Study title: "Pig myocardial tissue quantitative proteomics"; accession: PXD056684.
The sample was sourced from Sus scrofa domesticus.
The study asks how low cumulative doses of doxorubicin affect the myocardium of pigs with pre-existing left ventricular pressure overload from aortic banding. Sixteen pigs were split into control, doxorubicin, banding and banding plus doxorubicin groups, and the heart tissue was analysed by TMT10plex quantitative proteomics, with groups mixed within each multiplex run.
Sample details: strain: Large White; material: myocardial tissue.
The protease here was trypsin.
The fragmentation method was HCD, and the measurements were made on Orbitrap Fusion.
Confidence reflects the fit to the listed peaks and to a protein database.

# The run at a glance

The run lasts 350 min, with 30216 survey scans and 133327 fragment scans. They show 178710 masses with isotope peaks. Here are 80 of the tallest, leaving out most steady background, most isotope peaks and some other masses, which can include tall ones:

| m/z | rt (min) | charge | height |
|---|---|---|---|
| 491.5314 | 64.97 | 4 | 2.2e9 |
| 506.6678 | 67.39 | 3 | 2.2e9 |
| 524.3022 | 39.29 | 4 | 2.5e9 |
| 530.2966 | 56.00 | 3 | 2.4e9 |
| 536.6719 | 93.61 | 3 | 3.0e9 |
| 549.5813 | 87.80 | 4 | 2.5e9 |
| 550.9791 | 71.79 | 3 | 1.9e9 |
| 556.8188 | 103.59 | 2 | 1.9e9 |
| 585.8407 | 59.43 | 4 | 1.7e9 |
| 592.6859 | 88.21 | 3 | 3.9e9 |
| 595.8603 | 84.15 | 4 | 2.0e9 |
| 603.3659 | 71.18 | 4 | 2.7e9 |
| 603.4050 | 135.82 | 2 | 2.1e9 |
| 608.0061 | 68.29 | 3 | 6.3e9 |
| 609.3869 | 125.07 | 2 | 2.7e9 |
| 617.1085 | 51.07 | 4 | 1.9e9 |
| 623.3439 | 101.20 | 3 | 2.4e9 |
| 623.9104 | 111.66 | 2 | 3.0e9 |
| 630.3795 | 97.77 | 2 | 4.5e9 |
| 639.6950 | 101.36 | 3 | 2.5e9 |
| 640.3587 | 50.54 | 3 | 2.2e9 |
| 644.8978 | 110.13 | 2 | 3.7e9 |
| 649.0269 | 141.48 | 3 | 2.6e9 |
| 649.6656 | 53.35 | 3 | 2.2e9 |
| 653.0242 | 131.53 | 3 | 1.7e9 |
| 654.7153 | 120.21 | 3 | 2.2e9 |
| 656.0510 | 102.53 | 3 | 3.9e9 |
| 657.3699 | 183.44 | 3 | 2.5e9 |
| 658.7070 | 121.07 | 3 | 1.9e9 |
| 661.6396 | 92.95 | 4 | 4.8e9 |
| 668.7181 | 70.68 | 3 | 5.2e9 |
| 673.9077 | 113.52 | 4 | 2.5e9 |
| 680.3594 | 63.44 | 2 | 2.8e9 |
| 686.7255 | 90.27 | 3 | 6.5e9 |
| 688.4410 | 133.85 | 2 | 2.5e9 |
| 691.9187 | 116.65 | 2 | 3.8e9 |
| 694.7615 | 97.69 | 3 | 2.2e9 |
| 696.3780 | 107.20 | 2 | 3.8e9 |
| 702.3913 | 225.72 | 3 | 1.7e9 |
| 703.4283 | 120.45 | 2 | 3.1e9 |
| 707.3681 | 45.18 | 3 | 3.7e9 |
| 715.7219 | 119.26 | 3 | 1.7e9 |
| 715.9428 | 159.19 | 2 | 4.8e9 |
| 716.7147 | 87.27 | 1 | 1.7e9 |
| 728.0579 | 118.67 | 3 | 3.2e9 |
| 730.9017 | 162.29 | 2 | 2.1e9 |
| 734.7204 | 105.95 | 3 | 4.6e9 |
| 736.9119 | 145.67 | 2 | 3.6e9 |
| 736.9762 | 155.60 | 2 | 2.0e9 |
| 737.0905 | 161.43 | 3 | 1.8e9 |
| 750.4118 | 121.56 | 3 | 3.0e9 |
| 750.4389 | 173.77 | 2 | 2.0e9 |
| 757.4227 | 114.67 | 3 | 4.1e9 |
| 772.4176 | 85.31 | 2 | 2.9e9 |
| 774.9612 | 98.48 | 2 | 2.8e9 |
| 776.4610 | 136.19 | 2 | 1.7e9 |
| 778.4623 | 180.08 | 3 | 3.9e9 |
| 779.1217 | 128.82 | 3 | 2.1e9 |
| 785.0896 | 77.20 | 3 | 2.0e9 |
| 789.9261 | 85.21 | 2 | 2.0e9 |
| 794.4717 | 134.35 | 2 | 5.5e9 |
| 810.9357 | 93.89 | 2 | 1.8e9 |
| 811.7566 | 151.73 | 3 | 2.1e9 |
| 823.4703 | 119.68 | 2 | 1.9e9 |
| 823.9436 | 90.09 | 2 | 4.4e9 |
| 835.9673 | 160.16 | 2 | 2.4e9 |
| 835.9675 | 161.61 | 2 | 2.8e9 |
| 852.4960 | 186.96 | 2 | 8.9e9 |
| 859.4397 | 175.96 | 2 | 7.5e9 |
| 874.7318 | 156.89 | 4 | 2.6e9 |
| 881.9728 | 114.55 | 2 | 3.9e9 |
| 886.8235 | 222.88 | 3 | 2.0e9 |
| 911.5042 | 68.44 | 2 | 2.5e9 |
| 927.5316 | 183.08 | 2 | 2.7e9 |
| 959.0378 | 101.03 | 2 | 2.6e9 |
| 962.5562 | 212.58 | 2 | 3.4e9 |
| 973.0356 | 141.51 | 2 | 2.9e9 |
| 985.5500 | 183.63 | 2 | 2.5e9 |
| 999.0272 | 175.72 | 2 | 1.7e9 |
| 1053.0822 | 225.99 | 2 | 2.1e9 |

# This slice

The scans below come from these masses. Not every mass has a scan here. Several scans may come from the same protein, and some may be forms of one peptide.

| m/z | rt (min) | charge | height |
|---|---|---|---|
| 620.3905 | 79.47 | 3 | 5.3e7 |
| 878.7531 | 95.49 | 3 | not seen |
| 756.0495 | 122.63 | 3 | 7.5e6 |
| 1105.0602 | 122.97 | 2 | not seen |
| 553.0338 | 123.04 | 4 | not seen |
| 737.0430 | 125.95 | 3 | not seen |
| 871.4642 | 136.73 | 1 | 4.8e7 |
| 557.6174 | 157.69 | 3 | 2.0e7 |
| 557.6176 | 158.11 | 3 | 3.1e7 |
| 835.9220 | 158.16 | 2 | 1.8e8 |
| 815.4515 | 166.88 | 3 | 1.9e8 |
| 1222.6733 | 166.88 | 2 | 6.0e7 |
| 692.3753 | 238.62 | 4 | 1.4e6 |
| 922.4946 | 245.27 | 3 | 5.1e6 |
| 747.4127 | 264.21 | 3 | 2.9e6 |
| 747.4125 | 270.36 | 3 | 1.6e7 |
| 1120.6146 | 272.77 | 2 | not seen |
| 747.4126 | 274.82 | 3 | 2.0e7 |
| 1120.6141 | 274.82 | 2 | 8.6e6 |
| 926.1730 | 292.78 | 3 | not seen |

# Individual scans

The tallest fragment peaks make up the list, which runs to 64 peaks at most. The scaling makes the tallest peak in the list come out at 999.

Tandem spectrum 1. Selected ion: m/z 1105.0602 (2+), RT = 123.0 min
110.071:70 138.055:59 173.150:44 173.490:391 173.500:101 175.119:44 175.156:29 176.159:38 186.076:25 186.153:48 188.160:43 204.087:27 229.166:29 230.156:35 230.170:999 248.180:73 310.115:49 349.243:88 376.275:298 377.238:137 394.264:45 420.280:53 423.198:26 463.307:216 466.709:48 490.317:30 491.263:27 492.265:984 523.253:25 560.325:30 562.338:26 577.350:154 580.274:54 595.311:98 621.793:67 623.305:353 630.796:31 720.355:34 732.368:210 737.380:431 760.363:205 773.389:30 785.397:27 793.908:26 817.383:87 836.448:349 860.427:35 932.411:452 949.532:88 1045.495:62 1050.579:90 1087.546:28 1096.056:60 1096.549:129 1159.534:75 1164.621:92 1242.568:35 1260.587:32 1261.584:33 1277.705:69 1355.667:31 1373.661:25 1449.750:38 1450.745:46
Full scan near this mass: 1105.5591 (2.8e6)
Best match: (+229.16)-FDMHGDINTIVC(+57.02)NSK(+229.16)
Probability correct: 0.99
Annotation:
mz,ion
110.071,imm(H)
230.170,whole tag
310.115,int HGD
349.243,a_1
376.275,y_1
377.238,b_1
423.198,int HGDI
463.307,y_2
492.265,b_2
523.253,b_7(2+)
560.325,y_3-NH3
577.350,y_3
580.274,b_8(2+)
595.311,a_3
621.793,b_9-H2O(2+)
623.305,b_3
630.796,b_9(2+)
720.355,y_4-NH3
732.368,a_4
737.380,y_4
760.363,b_4
785.397,y_12-NH3(2+)
793.908,y_12(2+)
817.383,b_5
836.448,y_5
932.411,b_6
949.532,y_6
1045.495,b_7
1050.579,y_7
1096.056,parent-H2O(2+)
1096.549,parent-NH3(2+)
1159.534,b_8
1164.621,y_8
1242.568,b_9-H2O
1260.587,b_9
1261.584,b_9+i
1277.705,y_9
1355.667,b_10-H2O
1373.661,b_10
1449.750,y_11
1450.745,y_11+i

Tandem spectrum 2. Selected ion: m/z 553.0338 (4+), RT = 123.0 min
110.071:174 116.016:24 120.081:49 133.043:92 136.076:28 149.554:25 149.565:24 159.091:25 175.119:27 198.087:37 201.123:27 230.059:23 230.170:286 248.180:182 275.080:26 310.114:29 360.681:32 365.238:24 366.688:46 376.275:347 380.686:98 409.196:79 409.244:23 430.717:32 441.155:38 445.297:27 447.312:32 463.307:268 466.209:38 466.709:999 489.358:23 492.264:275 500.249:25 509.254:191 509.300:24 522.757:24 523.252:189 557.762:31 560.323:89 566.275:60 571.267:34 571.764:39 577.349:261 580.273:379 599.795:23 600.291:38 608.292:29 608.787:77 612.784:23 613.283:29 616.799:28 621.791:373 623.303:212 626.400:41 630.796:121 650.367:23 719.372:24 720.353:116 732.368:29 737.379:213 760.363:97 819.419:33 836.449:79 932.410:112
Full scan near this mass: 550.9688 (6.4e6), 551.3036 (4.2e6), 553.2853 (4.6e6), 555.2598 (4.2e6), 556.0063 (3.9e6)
The same neutral mass as scan 1, in a different charge state and at about the same time. Shared peaks include scan 1's b_7(2+), b_8(2+), b_9(2+), y_1, y_2, y_3, y_4 and y_5.
Best match: (+229.16)-FDMHGDINTIVC(+57.02)NSK(+229.16)
Probability correct: 0.99
Annotation:
mz,ion
110.071,imm(H)
120.081,imm(F)
133.043,imm(C(cam))
230.170,whole tag
275.080,int C(+57.02)N
310.114,int HGD
360.681,y_4-NH3(2+)
376.275,y_1
380.686,b_4(2+)
409.196,b_5(2+)
441.155,int DMHG
445.297,y_2-H2O
463.307,y_2
466.709,b_6(2+)
492.264,b_2
523.252,b_7(2+)
560.323,y_3-NH3
571.267,b_8-H2O(2+)
571.764,b_8-NH3(2+)
577.349,y_3
580.273,b_8(2+)
621.791,b_9-H2O(2+)
623.303,b_3
630.796,b_9(2+)
719.372,y_4-H2O
720.353,y_4-NH3
732.368,a_4
737.379,y_4
760.363,b_4
819.419,y_5-NH3
836.449,y_5
932.410,b_6

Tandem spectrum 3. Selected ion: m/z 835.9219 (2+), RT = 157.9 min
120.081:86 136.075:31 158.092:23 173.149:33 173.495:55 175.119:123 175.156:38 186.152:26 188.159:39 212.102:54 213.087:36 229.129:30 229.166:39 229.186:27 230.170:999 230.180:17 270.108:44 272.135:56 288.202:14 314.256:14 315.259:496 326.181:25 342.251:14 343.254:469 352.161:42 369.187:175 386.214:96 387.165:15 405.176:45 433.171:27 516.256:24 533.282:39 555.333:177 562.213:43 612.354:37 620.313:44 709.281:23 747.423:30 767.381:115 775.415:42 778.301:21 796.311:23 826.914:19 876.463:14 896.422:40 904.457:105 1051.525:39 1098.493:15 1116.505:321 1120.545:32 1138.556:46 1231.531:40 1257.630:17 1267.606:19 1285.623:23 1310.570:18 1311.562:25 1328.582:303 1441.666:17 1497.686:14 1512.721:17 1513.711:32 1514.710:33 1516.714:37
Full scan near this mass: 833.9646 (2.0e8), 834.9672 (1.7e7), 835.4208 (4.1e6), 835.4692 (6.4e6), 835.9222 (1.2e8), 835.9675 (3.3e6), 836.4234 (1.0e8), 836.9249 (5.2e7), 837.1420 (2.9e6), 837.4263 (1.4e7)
Best match: (+229.16)-LPDGYEFSFPNR
Probability correct: 0.99
Annotation:
mz,ion
120.081,imm(F)
136.075,imm(Y)
158.092,y_1-NH3
175.119,y_1
212.102,int PN
213.087,int PD
230.170,whole tag
270.108,int PDG
272.135,y_2-NH3
315.259,a_1
343.254,b_1
369.187,y_3-NH3
386.214,y_3
433.171,int PDGY
516.256,y_4-NH3
533.282,y_4
555.333,b_3
562.213,int PDGYE
612.354,b_4
620.313,y_5
709.281,int PDGYEF
747.423,a_5
767.381,y_6
775.415,b_5
826.914,parent-H2O(2+)
876.463,a_6
896.422,y_7
904.457,b_6
1051.525,b_7
1098.493,y_9-H2O
1116.505,y_9
1120.545,b_8-H2O
1138.556,b_8
1231.531,y_10
1257.630,a_9
1267.606,b_9-H2O
1285.623,b_9
1310.570,y_11-H2O
1311.562,y_11-NH3
1328.582,y_11

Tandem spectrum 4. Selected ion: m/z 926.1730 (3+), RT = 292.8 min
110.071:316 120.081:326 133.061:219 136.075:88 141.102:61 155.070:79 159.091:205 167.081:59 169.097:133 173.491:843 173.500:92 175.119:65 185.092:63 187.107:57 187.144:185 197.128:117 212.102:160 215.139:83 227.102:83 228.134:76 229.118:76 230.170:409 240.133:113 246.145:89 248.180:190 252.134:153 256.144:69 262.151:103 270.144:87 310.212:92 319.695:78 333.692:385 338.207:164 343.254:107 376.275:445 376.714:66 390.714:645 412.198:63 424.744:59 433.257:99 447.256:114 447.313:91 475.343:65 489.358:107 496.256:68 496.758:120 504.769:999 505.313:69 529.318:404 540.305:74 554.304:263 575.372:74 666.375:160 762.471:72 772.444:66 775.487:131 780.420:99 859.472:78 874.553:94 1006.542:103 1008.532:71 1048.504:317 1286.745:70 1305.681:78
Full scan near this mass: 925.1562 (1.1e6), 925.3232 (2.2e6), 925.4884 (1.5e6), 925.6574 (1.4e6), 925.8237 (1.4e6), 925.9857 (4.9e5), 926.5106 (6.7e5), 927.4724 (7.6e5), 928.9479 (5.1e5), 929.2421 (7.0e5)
Best match: (+229.16)-IVGGTDSFLGEWPWQVSLQAK(+229.16)
Probability correct: 0.99
Annotation:
mz,ion
120.081,imm(F)
159.091,imm(W)
230.170,whole tag
343.254,b_1
376.275,y_1
447.313,y_2
575.372,y_3
772.444,b_6
775.487,y_5
859.472,b_7
874.553,y_6
1006.542,b_8
1305.681,b_11

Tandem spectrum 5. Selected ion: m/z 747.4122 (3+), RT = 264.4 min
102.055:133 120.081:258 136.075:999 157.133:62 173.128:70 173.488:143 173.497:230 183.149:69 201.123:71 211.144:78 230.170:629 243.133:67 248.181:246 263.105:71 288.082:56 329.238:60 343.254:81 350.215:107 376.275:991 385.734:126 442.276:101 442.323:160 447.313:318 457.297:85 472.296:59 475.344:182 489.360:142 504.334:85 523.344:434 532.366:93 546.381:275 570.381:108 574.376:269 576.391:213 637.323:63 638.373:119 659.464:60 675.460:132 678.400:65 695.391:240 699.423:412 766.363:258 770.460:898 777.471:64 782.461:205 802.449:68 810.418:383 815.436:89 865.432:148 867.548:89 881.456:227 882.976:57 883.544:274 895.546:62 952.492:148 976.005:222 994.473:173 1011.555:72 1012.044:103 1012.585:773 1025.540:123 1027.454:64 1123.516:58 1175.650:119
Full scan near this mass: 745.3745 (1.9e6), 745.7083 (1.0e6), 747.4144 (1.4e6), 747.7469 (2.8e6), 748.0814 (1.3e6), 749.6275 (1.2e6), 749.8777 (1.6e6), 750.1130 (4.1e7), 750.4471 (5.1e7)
Best match: (+229.16)-LNLEAIEYLAADGDFK(+229.16)
Probability correct: 0.99
Annotation:
mz,ion
102.055,imm(E)
120.081,imm(F)
136.075,imm(Y)
230.170,whole tag
243.133,int LE
288.082,int DGD
343.254,b_1
376.275,y_1
457.297,b_2
523.344,y_2
570.381,b_3
638.373,y_3
695.391,y_4
699.423,b_4
770.460,b_5
810.418,y_5
881.456,y_6
883.544,b_6
952.492,y_7
1012.585,b_7
1175.650,b_8

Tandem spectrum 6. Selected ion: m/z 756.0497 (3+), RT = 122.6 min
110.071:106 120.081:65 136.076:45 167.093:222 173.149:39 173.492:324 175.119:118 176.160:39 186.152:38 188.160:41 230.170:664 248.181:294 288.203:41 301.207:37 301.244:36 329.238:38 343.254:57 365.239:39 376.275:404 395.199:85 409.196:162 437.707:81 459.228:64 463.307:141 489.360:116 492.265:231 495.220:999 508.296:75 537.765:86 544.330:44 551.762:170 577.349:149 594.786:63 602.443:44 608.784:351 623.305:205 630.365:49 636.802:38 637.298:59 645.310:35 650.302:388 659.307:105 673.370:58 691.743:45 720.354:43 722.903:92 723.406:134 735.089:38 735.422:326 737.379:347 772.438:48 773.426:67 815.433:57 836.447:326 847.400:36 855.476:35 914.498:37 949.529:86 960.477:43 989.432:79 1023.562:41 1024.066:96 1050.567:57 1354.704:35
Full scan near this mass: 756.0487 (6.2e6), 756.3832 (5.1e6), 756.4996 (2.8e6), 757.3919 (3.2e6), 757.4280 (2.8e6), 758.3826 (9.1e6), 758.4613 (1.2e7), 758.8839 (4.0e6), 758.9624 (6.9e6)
Against scan 2, the neutral mass is about 57.02 Da heavier. Recurring here: that scan's b_2, b_3, y_1, y_2, y_3, y_4 and y_5. Moved by the same mass, divided by the ion's charge: scan 2's b_4(2+) to 409.196, b_5(2+) to 437.707, b_6 to 989.432, b_6(2+) to 495.220, b_7(2+) to 551.762.
Best match: (+229.16)-FDMH(+57.02)GDINTIVC(+57.02)NSK(+229.16)
Probability correct: 0.90
Annotation:
mz,ion
110.071,imm(H)
120.081,imm(F)
230.170,whole tag
376.275,y_1
409.196,b_4(2+)
437.707,b_5(2+)
463.307,y_2
492.265,b_2
495.220,b_6(2+)
551.762,b_7(2+)
577.349,y_3
608.784,b_8(2+)
623.305,b_3
650.302,b_9-H2O(2+)
659.307,b_9(2+)
720.354,y_4-NH3
737.379,y_4
836.447,y_5
949.529,y_6
989.432,b_6

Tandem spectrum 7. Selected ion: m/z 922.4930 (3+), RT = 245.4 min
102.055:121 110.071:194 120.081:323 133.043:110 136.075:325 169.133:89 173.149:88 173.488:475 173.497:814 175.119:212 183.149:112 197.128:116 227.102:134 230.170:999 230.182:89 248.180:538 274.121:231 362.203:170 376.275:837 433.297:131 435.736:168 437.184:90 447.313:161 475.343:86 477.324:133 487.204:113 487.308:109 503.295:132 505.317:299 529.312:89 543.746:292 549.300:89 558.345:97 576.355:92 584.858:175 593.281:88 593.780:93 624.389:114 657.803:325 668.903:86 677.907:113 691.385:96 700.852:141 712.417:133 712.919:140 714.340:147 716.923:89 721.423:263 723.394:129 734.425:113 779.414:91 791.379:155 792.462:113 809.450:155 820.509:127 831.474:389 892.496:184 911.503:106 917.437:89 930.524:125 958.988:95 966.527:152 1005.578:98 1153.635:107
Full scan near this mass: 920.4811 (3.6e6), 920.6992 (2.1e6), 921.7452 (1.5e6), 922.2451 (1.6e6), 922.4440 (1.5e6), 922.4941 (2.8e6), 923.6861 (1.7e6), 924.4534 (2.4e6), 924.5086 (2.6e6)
Best match: (+229.16)-IYEGSILEADC(+57.02)DILIPAASEK(+229.16)
Probability correct: 0.85
Annotation:
mz,ion
102.055,imm(E)
133.043,imm(C(cam))
136.075,imm(Y)
230.170,whole tag
376.275,y_1
487.308,y_2-H2O
505.317,y_2
723.394,y_11(2+)
734.425,y_5
779.414,b_5
831.474,y_6
892.496,b_6
1005.578,b_7

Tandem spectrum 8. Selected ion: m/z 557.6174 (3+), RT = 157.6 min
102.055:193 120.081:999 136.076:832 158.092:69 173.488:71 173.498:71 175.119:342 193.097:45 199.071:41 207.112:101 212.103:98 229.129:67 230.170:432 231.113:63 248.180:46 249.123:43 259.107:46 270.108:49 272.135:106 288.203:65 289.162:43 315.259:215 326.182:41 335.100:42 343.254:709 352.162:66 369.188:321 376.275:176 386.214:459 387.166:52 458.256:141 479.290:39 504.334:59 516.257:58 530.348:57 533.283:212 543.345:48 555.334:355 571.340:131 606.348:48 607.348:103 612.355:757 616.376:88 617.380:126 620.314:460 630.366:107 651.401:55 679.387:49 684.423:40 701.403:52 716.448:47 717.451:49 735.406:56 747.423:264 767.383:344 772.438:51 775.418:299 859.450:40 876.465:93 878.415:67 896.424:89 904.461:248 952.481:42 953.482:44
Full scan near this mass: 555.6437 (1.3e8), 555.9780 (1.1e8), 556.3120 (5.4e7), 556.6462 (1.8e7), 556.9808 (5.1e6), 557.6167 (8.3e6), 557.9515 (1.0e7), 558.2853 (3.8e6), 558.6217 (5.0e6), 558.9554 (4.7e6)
The same neutral mass as scan 3, at another charge and at about the same time. Shared peaks include that scan's b_5, b_6, y_1, y_3, y_4, y_5, y_6 and y_7.
Best match: (+229.16)-LPDGYEFSFPNR
Probability correct: 0.99
Annotation:
mz,ion
102.055,imm(E)
120.081,imm(F)
136.076,imm(Y)
158.092,y_1-NH3
175.119,y_1
212.103,int PN
230.170,whole tag
270.108,int PDG
272.135,y_2-NH3
289.162,y_2
315.259,a_1
343.254,b_1
369.188,y_3-NH3
386.214,y_3
516.257,y_4-NH3
533.283,y_4
555.334,b_3
612.355,b_4
620.314,y_5
747.423,a_5
767.383,y_6
775.418,b_5
876.465,a_6
878.415,y_7-H2O
896.424,y_7
904.461,b_6

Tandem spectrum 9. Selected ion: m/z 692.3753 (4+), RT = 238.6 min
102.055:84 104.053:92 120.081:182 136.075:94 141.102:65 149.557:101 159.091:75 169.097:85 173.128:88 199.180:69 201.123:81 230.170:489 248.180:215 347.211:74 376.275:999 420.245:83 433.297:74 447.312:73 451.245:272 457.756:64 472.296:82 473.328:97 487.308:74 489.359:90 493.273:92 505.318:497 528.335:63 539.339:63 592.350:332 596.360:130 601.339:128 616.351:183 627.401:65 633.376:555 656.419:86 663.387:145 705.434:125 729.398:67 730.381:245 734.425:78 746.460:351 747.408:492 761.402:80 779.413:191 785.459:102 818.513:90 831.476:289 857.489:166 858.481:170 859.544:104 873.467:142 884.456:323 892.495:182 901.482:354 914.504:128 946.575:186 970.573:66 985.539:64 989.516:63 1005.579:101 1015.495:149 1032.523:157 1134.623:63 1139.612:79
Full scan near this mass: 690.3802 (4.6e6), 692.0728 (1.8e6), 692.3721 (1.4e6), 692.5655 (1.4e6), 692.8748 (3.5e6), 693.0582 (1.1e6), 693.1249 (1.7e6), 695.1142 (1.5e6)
Best match: (+229.16)-IYEGSILEADC(+57.02)DILIPAASEK(+229.16) at M+1
Probability correct: 0.99
Annotation:
mz,ion
102.055,imm(E)
136.075,imm(Y)
230.170,whole tag
376.275,y_1
487.308,y_2-H2O
505.318,y_2
592.350,y_3
663.387,y_4
734.425,y_5
761.402,b_5-H2O
779.413,b_5
831.476,y_6
892.495,b_6
1005.579,b_7
1134.623,b_8

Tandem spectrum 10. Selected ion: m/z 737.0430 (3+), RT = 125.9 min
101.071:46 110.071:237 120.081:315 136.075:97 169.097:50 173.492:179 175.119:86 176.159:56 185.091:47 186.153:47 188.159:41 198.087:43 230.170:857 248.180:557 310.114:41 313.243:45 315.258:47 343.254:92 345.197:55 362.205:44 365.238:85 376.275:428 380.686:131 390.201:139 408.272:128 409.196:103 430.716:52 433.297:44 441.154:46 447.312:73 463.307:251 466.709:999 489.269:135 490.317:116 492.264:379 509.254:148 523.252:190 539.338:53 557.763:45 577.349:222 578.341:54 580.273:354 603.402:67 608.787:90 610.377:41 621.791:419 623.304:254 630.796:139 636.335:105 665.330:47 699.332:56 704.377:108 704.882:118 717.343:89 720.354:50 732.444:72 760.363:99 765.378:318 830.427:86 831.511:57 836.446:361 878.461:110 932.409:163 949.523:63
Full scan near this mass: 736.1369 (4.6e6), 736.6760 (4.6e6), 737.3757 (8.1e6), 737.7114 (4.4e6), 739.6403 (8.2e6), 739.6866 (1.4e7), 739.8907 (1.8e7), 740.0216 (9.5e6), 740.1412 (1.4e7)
The same neutral mass as scan 2, in a different charge state, but 3 min later. The peaks in common include that scan's b_6(2+), b_7(2+), b_8(2+), b_9(2+), y_1, y_2, y_3 and y_5.
Best match: (+229.16)-FDMHGDINTIVC(+57.02)NSK(+229.16)
Probability correct: 0.99
Annotation:
mz,ion
110.071,imm(H)
120.081,imm(F)
230.170,whole tag
310.114,int HGD
376.275,y_1
380.686,b_4(2+)
409.196,b_5(2+)
441.154,int DMHG
463.307,y_2
466.709,b_6(2+)
492.264,b_2
523.252,b_7(2+)
577.349,y_3
580.273,b_8(2+)
621.791,b_9-H2O(2+)
623.304,b_3
630.796,b_9(2+)
720.354,y_4-NH3
760.363,b_4
836.446,y_5
932.409,b_6
949.523,y_6

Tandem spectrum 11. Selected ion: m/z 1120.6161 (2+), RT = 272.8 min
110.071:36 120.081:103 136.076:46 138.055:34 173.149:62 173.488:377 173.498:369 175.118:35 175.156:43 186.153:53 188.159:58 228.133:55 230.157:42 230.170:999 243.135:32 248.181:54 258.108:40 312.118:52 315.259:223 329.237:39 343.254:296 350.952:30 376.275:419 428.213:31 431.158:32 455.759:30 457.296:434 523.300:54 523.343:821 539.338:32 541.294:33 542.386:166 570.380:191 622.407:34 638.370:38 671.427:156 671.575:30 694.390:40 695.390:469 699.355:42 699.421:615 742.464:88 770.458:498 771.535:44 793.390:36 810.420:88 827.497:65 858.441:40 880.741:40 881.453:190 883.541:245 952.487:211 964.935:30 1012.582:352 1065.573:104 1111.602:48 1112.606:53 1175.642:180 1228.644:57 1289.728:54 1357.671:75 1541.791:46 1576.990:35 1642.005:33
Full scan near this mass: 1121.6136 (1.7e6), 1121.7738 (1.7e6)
Same neutral mass as scan 5, at another charge, but 8 min later. Shared peaks include that scan's b_8, y_1, y_2, y_3, y_4, y_5, y_6 and y_7.
Best match: (+229.16)-LNLEAIEYLAADGDFK(+229.16)
Probability correct: 0.99
Annotation:
mz,ion
120.081,imm(F)
136.076,imm(Y)
228.133,int NL
230.170,whole tag
243.135,int LE
258.108,int AAD
315.259,a_1
343.254,b_1
376.275,y_1
428.213,int NLEA
457.296,b_2
523.343,y_2
542.386,a_3
570.380,b_3
638.370,y_3
671.427,a_4
695.390,y_4
699.421,b_4
742.464,a_5
770.458,b_5
793.390,y_5-NH3
810.420,y_5
881.453,y_6
883.541,b_6
952.487,y_7
1012.582,b_7
1065.573,y_8
1111.602,parent-H2O(2+)
1175.642,b_8
1228.644,y_9
1357.671,y_10
1541.791,y_12

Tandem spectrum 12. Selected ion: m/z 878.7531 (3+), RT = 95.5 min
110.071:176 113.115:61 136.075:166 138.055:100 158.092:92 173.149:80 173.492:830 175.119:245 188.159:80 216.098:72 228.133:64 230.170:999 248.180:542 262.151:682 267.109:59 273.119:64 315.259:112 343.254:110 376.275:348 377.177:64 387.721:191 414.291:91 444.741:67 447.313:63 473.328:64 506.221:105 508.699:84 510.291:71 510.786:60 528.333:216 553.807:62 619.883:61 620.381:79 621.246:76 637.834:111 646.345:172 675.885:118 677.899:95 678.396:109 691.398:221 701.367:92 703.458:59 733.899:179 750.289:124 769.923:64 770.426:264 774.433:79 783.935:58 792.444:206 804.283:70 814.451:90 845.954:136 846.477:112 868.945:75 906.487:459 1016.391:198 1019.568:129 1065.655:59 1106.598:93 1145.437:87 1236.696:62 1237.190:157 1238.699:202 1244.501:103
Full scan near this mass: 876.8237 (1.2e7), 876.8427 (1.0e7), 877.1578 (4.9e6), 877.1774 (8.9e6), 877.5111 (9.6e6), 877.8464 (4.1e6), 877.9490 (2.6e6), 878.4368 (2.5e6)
Best match: (+229.16)-LANYTNLSQGVVEHEEDEDSR
Probability correct: 0.99
Annotation:
mz,ion
110.071,imm(H)
136.075,imm(Y)
158.092,y_1-NH3
175.119,y_1
230.170,whole tag
262.151,y_2
273.119,int SQG
315.259,a_1
343.254,b_1
377.177,y_3
414.291,b_2
506.221,y_4
508.699,y_8(2+)
528.333,b_3
621.246,y_5
691.398,b_4
750.289,y_6
774.433,b_5-H2O
792.444,b_5
906.487,b_6
1016.391,y_8
1019.568,b_7
1106.598,b_8
1145.437,y_9
1244.501,y_10

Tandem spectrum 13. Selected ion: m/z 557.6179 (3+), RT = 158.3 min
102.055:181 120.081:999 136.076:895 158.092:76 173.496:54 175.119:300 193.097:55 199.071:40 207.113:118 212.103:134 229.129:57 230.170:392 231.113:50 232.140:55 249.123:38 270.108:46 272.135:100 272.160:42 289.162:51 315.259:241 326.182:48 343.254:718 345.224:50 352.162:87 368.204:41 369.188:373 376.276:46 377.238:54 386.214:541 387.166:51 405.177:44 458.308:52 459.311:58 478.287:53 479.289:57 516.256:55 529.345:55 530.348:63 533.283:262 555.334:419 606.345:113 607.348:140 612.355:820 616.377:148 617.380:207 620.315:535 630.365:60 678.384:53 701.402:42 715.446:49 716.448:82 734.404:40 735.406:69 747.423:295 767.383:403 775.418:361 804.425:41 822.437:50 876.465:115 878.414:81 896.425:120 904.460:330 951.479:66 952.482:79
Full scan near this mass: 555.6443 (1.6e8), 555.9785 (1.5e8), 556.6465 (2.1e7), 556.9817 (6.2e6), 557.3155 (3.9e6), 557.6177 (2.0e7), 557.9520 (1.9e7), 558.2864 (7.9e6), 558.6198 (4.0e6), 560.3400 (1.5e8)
The same precursor as scan 8. Shared peaks include scan 8's b_6, y_1, y_2, y_3, y_4, y_5, y_6 and y_7.
Best match: (+229.16)-LPDGYEFSFPNR
Probability correct: 0.99
Annotation:
mz,ion
102.055,imm(E)
120.081,imm(F)
136.076,imm(Y)
158.092,y_1-NH3
175.119,y_1
212.103,int PN
230.170,whole tag
270.108,int PDG
272.135,y_2-NH3
289.162,y_2
315.259,a_1
343.254,b_1
368.204,y_3-H2O
369.188,y_3-NH3
386.214,y_3
516.256,y_4-NH3
533.283,y_4
555.334,b_3
612.355,b_4
620.315,y_5
747.423,a_5
767.383,y_6
775.418,b_5
876.465,a_6
878.414,y_7-H2O
896.425,y_7
904.460,b_6

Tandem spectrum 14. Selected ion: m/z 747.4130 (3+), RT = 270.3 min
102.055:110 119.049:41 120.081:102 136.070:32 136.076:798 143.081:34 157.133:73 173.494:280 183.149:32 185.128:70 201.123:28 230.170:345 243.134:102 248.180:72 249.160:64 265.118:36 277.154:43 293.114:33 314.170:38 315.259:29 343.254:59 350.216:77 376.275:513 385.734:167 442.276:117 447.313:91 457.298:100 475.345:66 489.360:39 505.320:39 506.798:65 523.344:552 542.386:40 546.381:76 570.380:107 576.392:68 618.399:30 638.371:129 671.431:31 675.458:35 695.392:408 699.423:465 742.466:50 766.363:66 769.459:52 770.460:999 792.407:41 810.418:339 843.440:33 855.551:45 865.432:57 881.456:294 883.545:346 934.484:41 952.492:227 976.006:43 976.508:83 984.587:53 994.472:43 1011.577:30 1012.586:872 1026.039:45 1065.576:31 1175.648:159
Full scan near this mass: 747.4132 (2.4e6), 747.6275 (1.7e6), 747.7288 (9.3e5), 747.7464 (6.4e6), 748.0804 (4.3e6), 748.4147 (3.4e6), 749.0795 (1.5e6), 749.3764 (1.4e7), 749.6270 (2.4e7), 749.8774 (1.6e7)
The same neutral mass as scan 11, at another charge, but 3 min earlier. The peaks in common include scan 11's y_1, y_2, y_3, y_4, y_5, y_6, y_7 and y_8.
Best match: (+229.16)-LNLEAIEYLAADGDFK(+229.16)
Probability correct: 0.99
Annotation:
mz,ion
102.055,imm(E)
120.081,imm(F)
136.076,imm(Y)
143.081,int AA
157.133,int AI-CO
185.128,int AI
230.170,whole tag
243.134,int LE
249.160,int YL-CO
265.118,int EY-CO
277.154,int YL
293.114,int EY
314.170,int LEA
315.259,a_1
343.254,b_1
376.275,y_1
457.298,b_2
523.344,y_2
542.386,a_3
570.380,b_3
638.371,y_3
671.431,a_4
695.392,y_4
699.423,b_4
742.466,a_5
770.460,b_5
792.407,y_5-H2O
810.418,y_5
855.551,a_6
881.456,y_6
883.545,b_6
934.484,y_7-H2O
952.492,y_7
984.587,a_7
1012.586,b_7
1065.576,y_8
1175.648,b_8

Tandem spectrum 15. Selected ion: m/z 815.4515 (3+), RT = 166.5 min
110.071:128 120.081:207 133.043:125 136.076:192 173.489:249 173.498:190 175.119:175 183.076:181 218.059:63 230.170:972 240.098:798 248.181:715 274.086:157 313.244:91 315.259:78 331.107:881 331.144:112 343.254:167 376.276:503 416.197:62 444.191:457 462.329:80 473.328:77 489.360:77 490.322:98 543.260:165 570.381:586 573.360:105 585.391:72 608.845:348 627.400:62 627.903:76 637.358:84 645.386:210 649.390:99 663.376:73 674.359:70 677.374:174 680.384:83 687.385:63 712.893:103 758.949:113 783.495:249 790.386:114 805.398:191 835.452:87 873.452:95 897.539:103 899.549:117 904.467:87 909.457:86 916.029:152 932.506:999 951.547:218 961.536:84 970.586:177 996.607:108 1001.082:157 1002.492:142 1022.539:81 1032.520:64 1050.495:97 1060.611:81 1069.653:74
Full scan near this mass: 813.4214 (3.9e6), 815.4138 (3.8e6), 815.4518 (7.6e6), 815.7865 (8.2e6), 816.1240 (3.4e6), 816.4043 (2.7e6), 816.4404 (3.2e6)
Best match: (+42.01)-AC(+57.02)GLVASNLNLK(+229.16)PGEC(+57.02)LK(+229.16)
Probability correct: 0.99
Annotation:
mz,ion
133.043,imm(C(cam))
230.170,whole tag
274.086,b_2
331.107,b_3
331.144,int C(+57.02)GL
376.276,y_1
416.197,a_4
444.191,b_4
489.360,y_2
543.260,b_5
585.391,int NLK(+229.16)
645.386,y_7(2+)
649.390,y_3
758.949,y_9(2+)
835.452,y_5
916.029,y_12(2+)
932.506,y_6
951.547,y_13(2+)
1001.082,y_14(2+)
Likely interfering peptide: (+229.16)-LFM(+15.99)PNLVPPK(+229.16) (2+), giving y_2 473.328, b_2 490.322, y_3 570.381, b_3 637.358, b_6 961.536, b_7 1060.611

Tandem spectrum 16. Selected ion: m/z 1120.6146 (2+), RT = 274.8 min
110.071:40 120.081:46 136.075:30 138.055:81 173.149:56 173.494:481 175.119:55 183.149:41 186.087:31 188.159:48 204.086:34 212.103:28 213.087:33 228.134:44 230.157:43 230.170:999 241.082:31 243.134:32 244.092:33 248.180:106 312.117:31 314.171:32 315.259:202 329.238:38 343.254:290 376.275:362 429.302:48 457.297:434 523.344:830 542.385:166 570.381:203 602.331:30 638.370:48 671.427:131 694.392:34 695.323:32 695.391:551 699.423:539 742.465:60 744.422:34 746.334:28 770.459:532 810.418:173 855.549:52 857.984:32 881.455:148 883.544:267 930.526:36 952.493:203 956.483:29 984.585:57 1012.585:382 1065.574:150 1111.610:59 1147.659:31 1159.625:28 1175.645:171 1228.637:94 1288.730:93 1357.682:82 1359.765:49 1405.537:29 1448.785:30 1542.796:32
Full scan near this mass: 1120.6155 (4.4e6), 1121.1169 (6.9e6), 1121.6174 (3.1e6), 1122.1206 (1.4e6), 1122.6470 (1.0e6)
Same neutral mass as scan 5, at another charge, but 10 min later. The peaks in common include scan 5's b_8, y_1, y_2, y_3, y_4, y_5, y_6 and y_7.
Best match: (+229.16)-LNLEAIEYLAADGDFK(+229.16)
Probability correct: 0.99
Annotation:
mz,ion
120.081,imm(F)
136.075,imm(Y)
228.134,int NL
230.170,whole tag
243.134,int LE
244.092,int ADG
314.171,int LEA
315.259,a_1
343.254,b_1
376.275,y_1
429.302,a_2
457.297,b_2
523.344,y_2
542.385,a_3
570.381,b_3
638.370,y_3
671.427,a_4
695.391,y_4
699.423,b_4
742.465,a_5
770.459,b_5
810.418,y_5
855.549,a_6
881.455,y_6
883.544,b_6
952.493,y_7
984.585,a_7
1012.585,b_7
1065.574,y_8
1111.610,parent-H2O(2+)
1147.659,a_8
1175.645,b_8
1228.637,y_9
1288.730,b_9
1357.682,y_10
1359.765,b_10

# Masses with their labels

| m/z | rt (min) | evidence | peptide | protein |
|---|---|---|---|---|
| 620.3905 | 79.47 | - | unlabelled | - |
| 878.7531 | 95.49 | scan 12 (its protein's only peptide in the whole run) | (+229.16)-LANYTNLSQGVVEHEEDEDSR | SLC12A7 (rests on one peptide) |
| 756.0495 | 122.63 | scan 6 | (+229.16)-FDMH(+57.02)GDINTIVC(+57.02)NSK(+229.16) | LGALS1 |
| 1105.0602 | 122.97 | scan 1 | (+229.16)-FDMHGDINTIVC(+57.02)NSK(+229.16) | LGALS1 |
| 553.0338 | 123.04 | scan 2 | (+229.16)-FDMHGDINTIVC(+57.02)NSK(+229.16) | LGALS1 |
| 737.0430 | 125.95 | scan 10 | (+229.16)-FDMHGDINTIVC(+57.02)NSK(+229.16) | LGALS1 |
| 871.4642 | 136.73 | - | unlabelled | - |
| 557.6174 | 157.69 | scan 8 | (+229.16)-LPDGYEFSFPNR | LGALS1 |
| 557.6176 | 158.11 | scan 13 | (+229.16)-LPDGYEFSFPNR | LGALS1 |
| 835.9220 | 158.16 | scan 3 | (+229.16)-LPDGYEFSFPNR | LGALS1 |
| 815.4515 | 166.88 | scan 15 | (+42.01)-AC(+57.02)GLVASNLNLK(+229.16)PGEC(+57.02)LK(+229.16) | LGALS1 |
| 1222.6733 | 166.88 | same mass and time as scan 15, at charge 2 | (+42.01)-AC(+57.02)GLVASNLNLK(+229.16)PGEC(+57.02)LK(+229.16) | LGALS1 |
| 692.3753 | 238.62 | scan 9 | (+229.16)-IYEGSILEADC(+57.02)DILIPAASEK(+229.16) at M+1 | GLUD1 |
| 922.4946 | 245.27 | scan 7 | (+229.16)-IYEGSILEADC(+57.02)DILIPAASEK(+229.16) | GLUD1 |
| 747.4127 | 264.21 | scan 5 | (+229.16)-LNLEAIEYLAADGDFK(+229.16) | a variant or close relative of LGALS1 |
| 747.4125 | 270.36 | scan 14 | (+229.16)-LNLEAIEYLAADGDFK(+229.16) | a variant or close relative of LGALS1 |
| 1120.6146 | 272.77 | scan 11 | (+229.16)-LNLEAIEYLAADGDFK(+229.16) | a variant or close relative of LGALS1 |
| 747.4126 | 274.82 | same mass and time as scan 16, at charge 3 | (+229.16)-LNLEAIEYLAADGDFK(+229.16) | a variant or close relative of LGALS1 |
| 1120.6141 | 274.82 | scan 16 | (+229.16)-LNLEAIEYLAADGDFK(+229.16) | a variant or close relative of LGALS1 |
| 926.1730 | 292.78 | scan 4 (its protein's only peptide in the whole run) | (+229.16)-IVGGTDSFLGEWPWQVSLQAK(+229.16) | Kallikrein B1 (A0A8D1EK82) (rests on one peptide) |

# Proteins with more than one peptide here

- Scans 1, 2, 3, 5, 6, 8, 10, 11, 13, 14, 15 and 16: 4 peptides of Galectin-1 (LGALS1, Q49I35) or of its close relatives.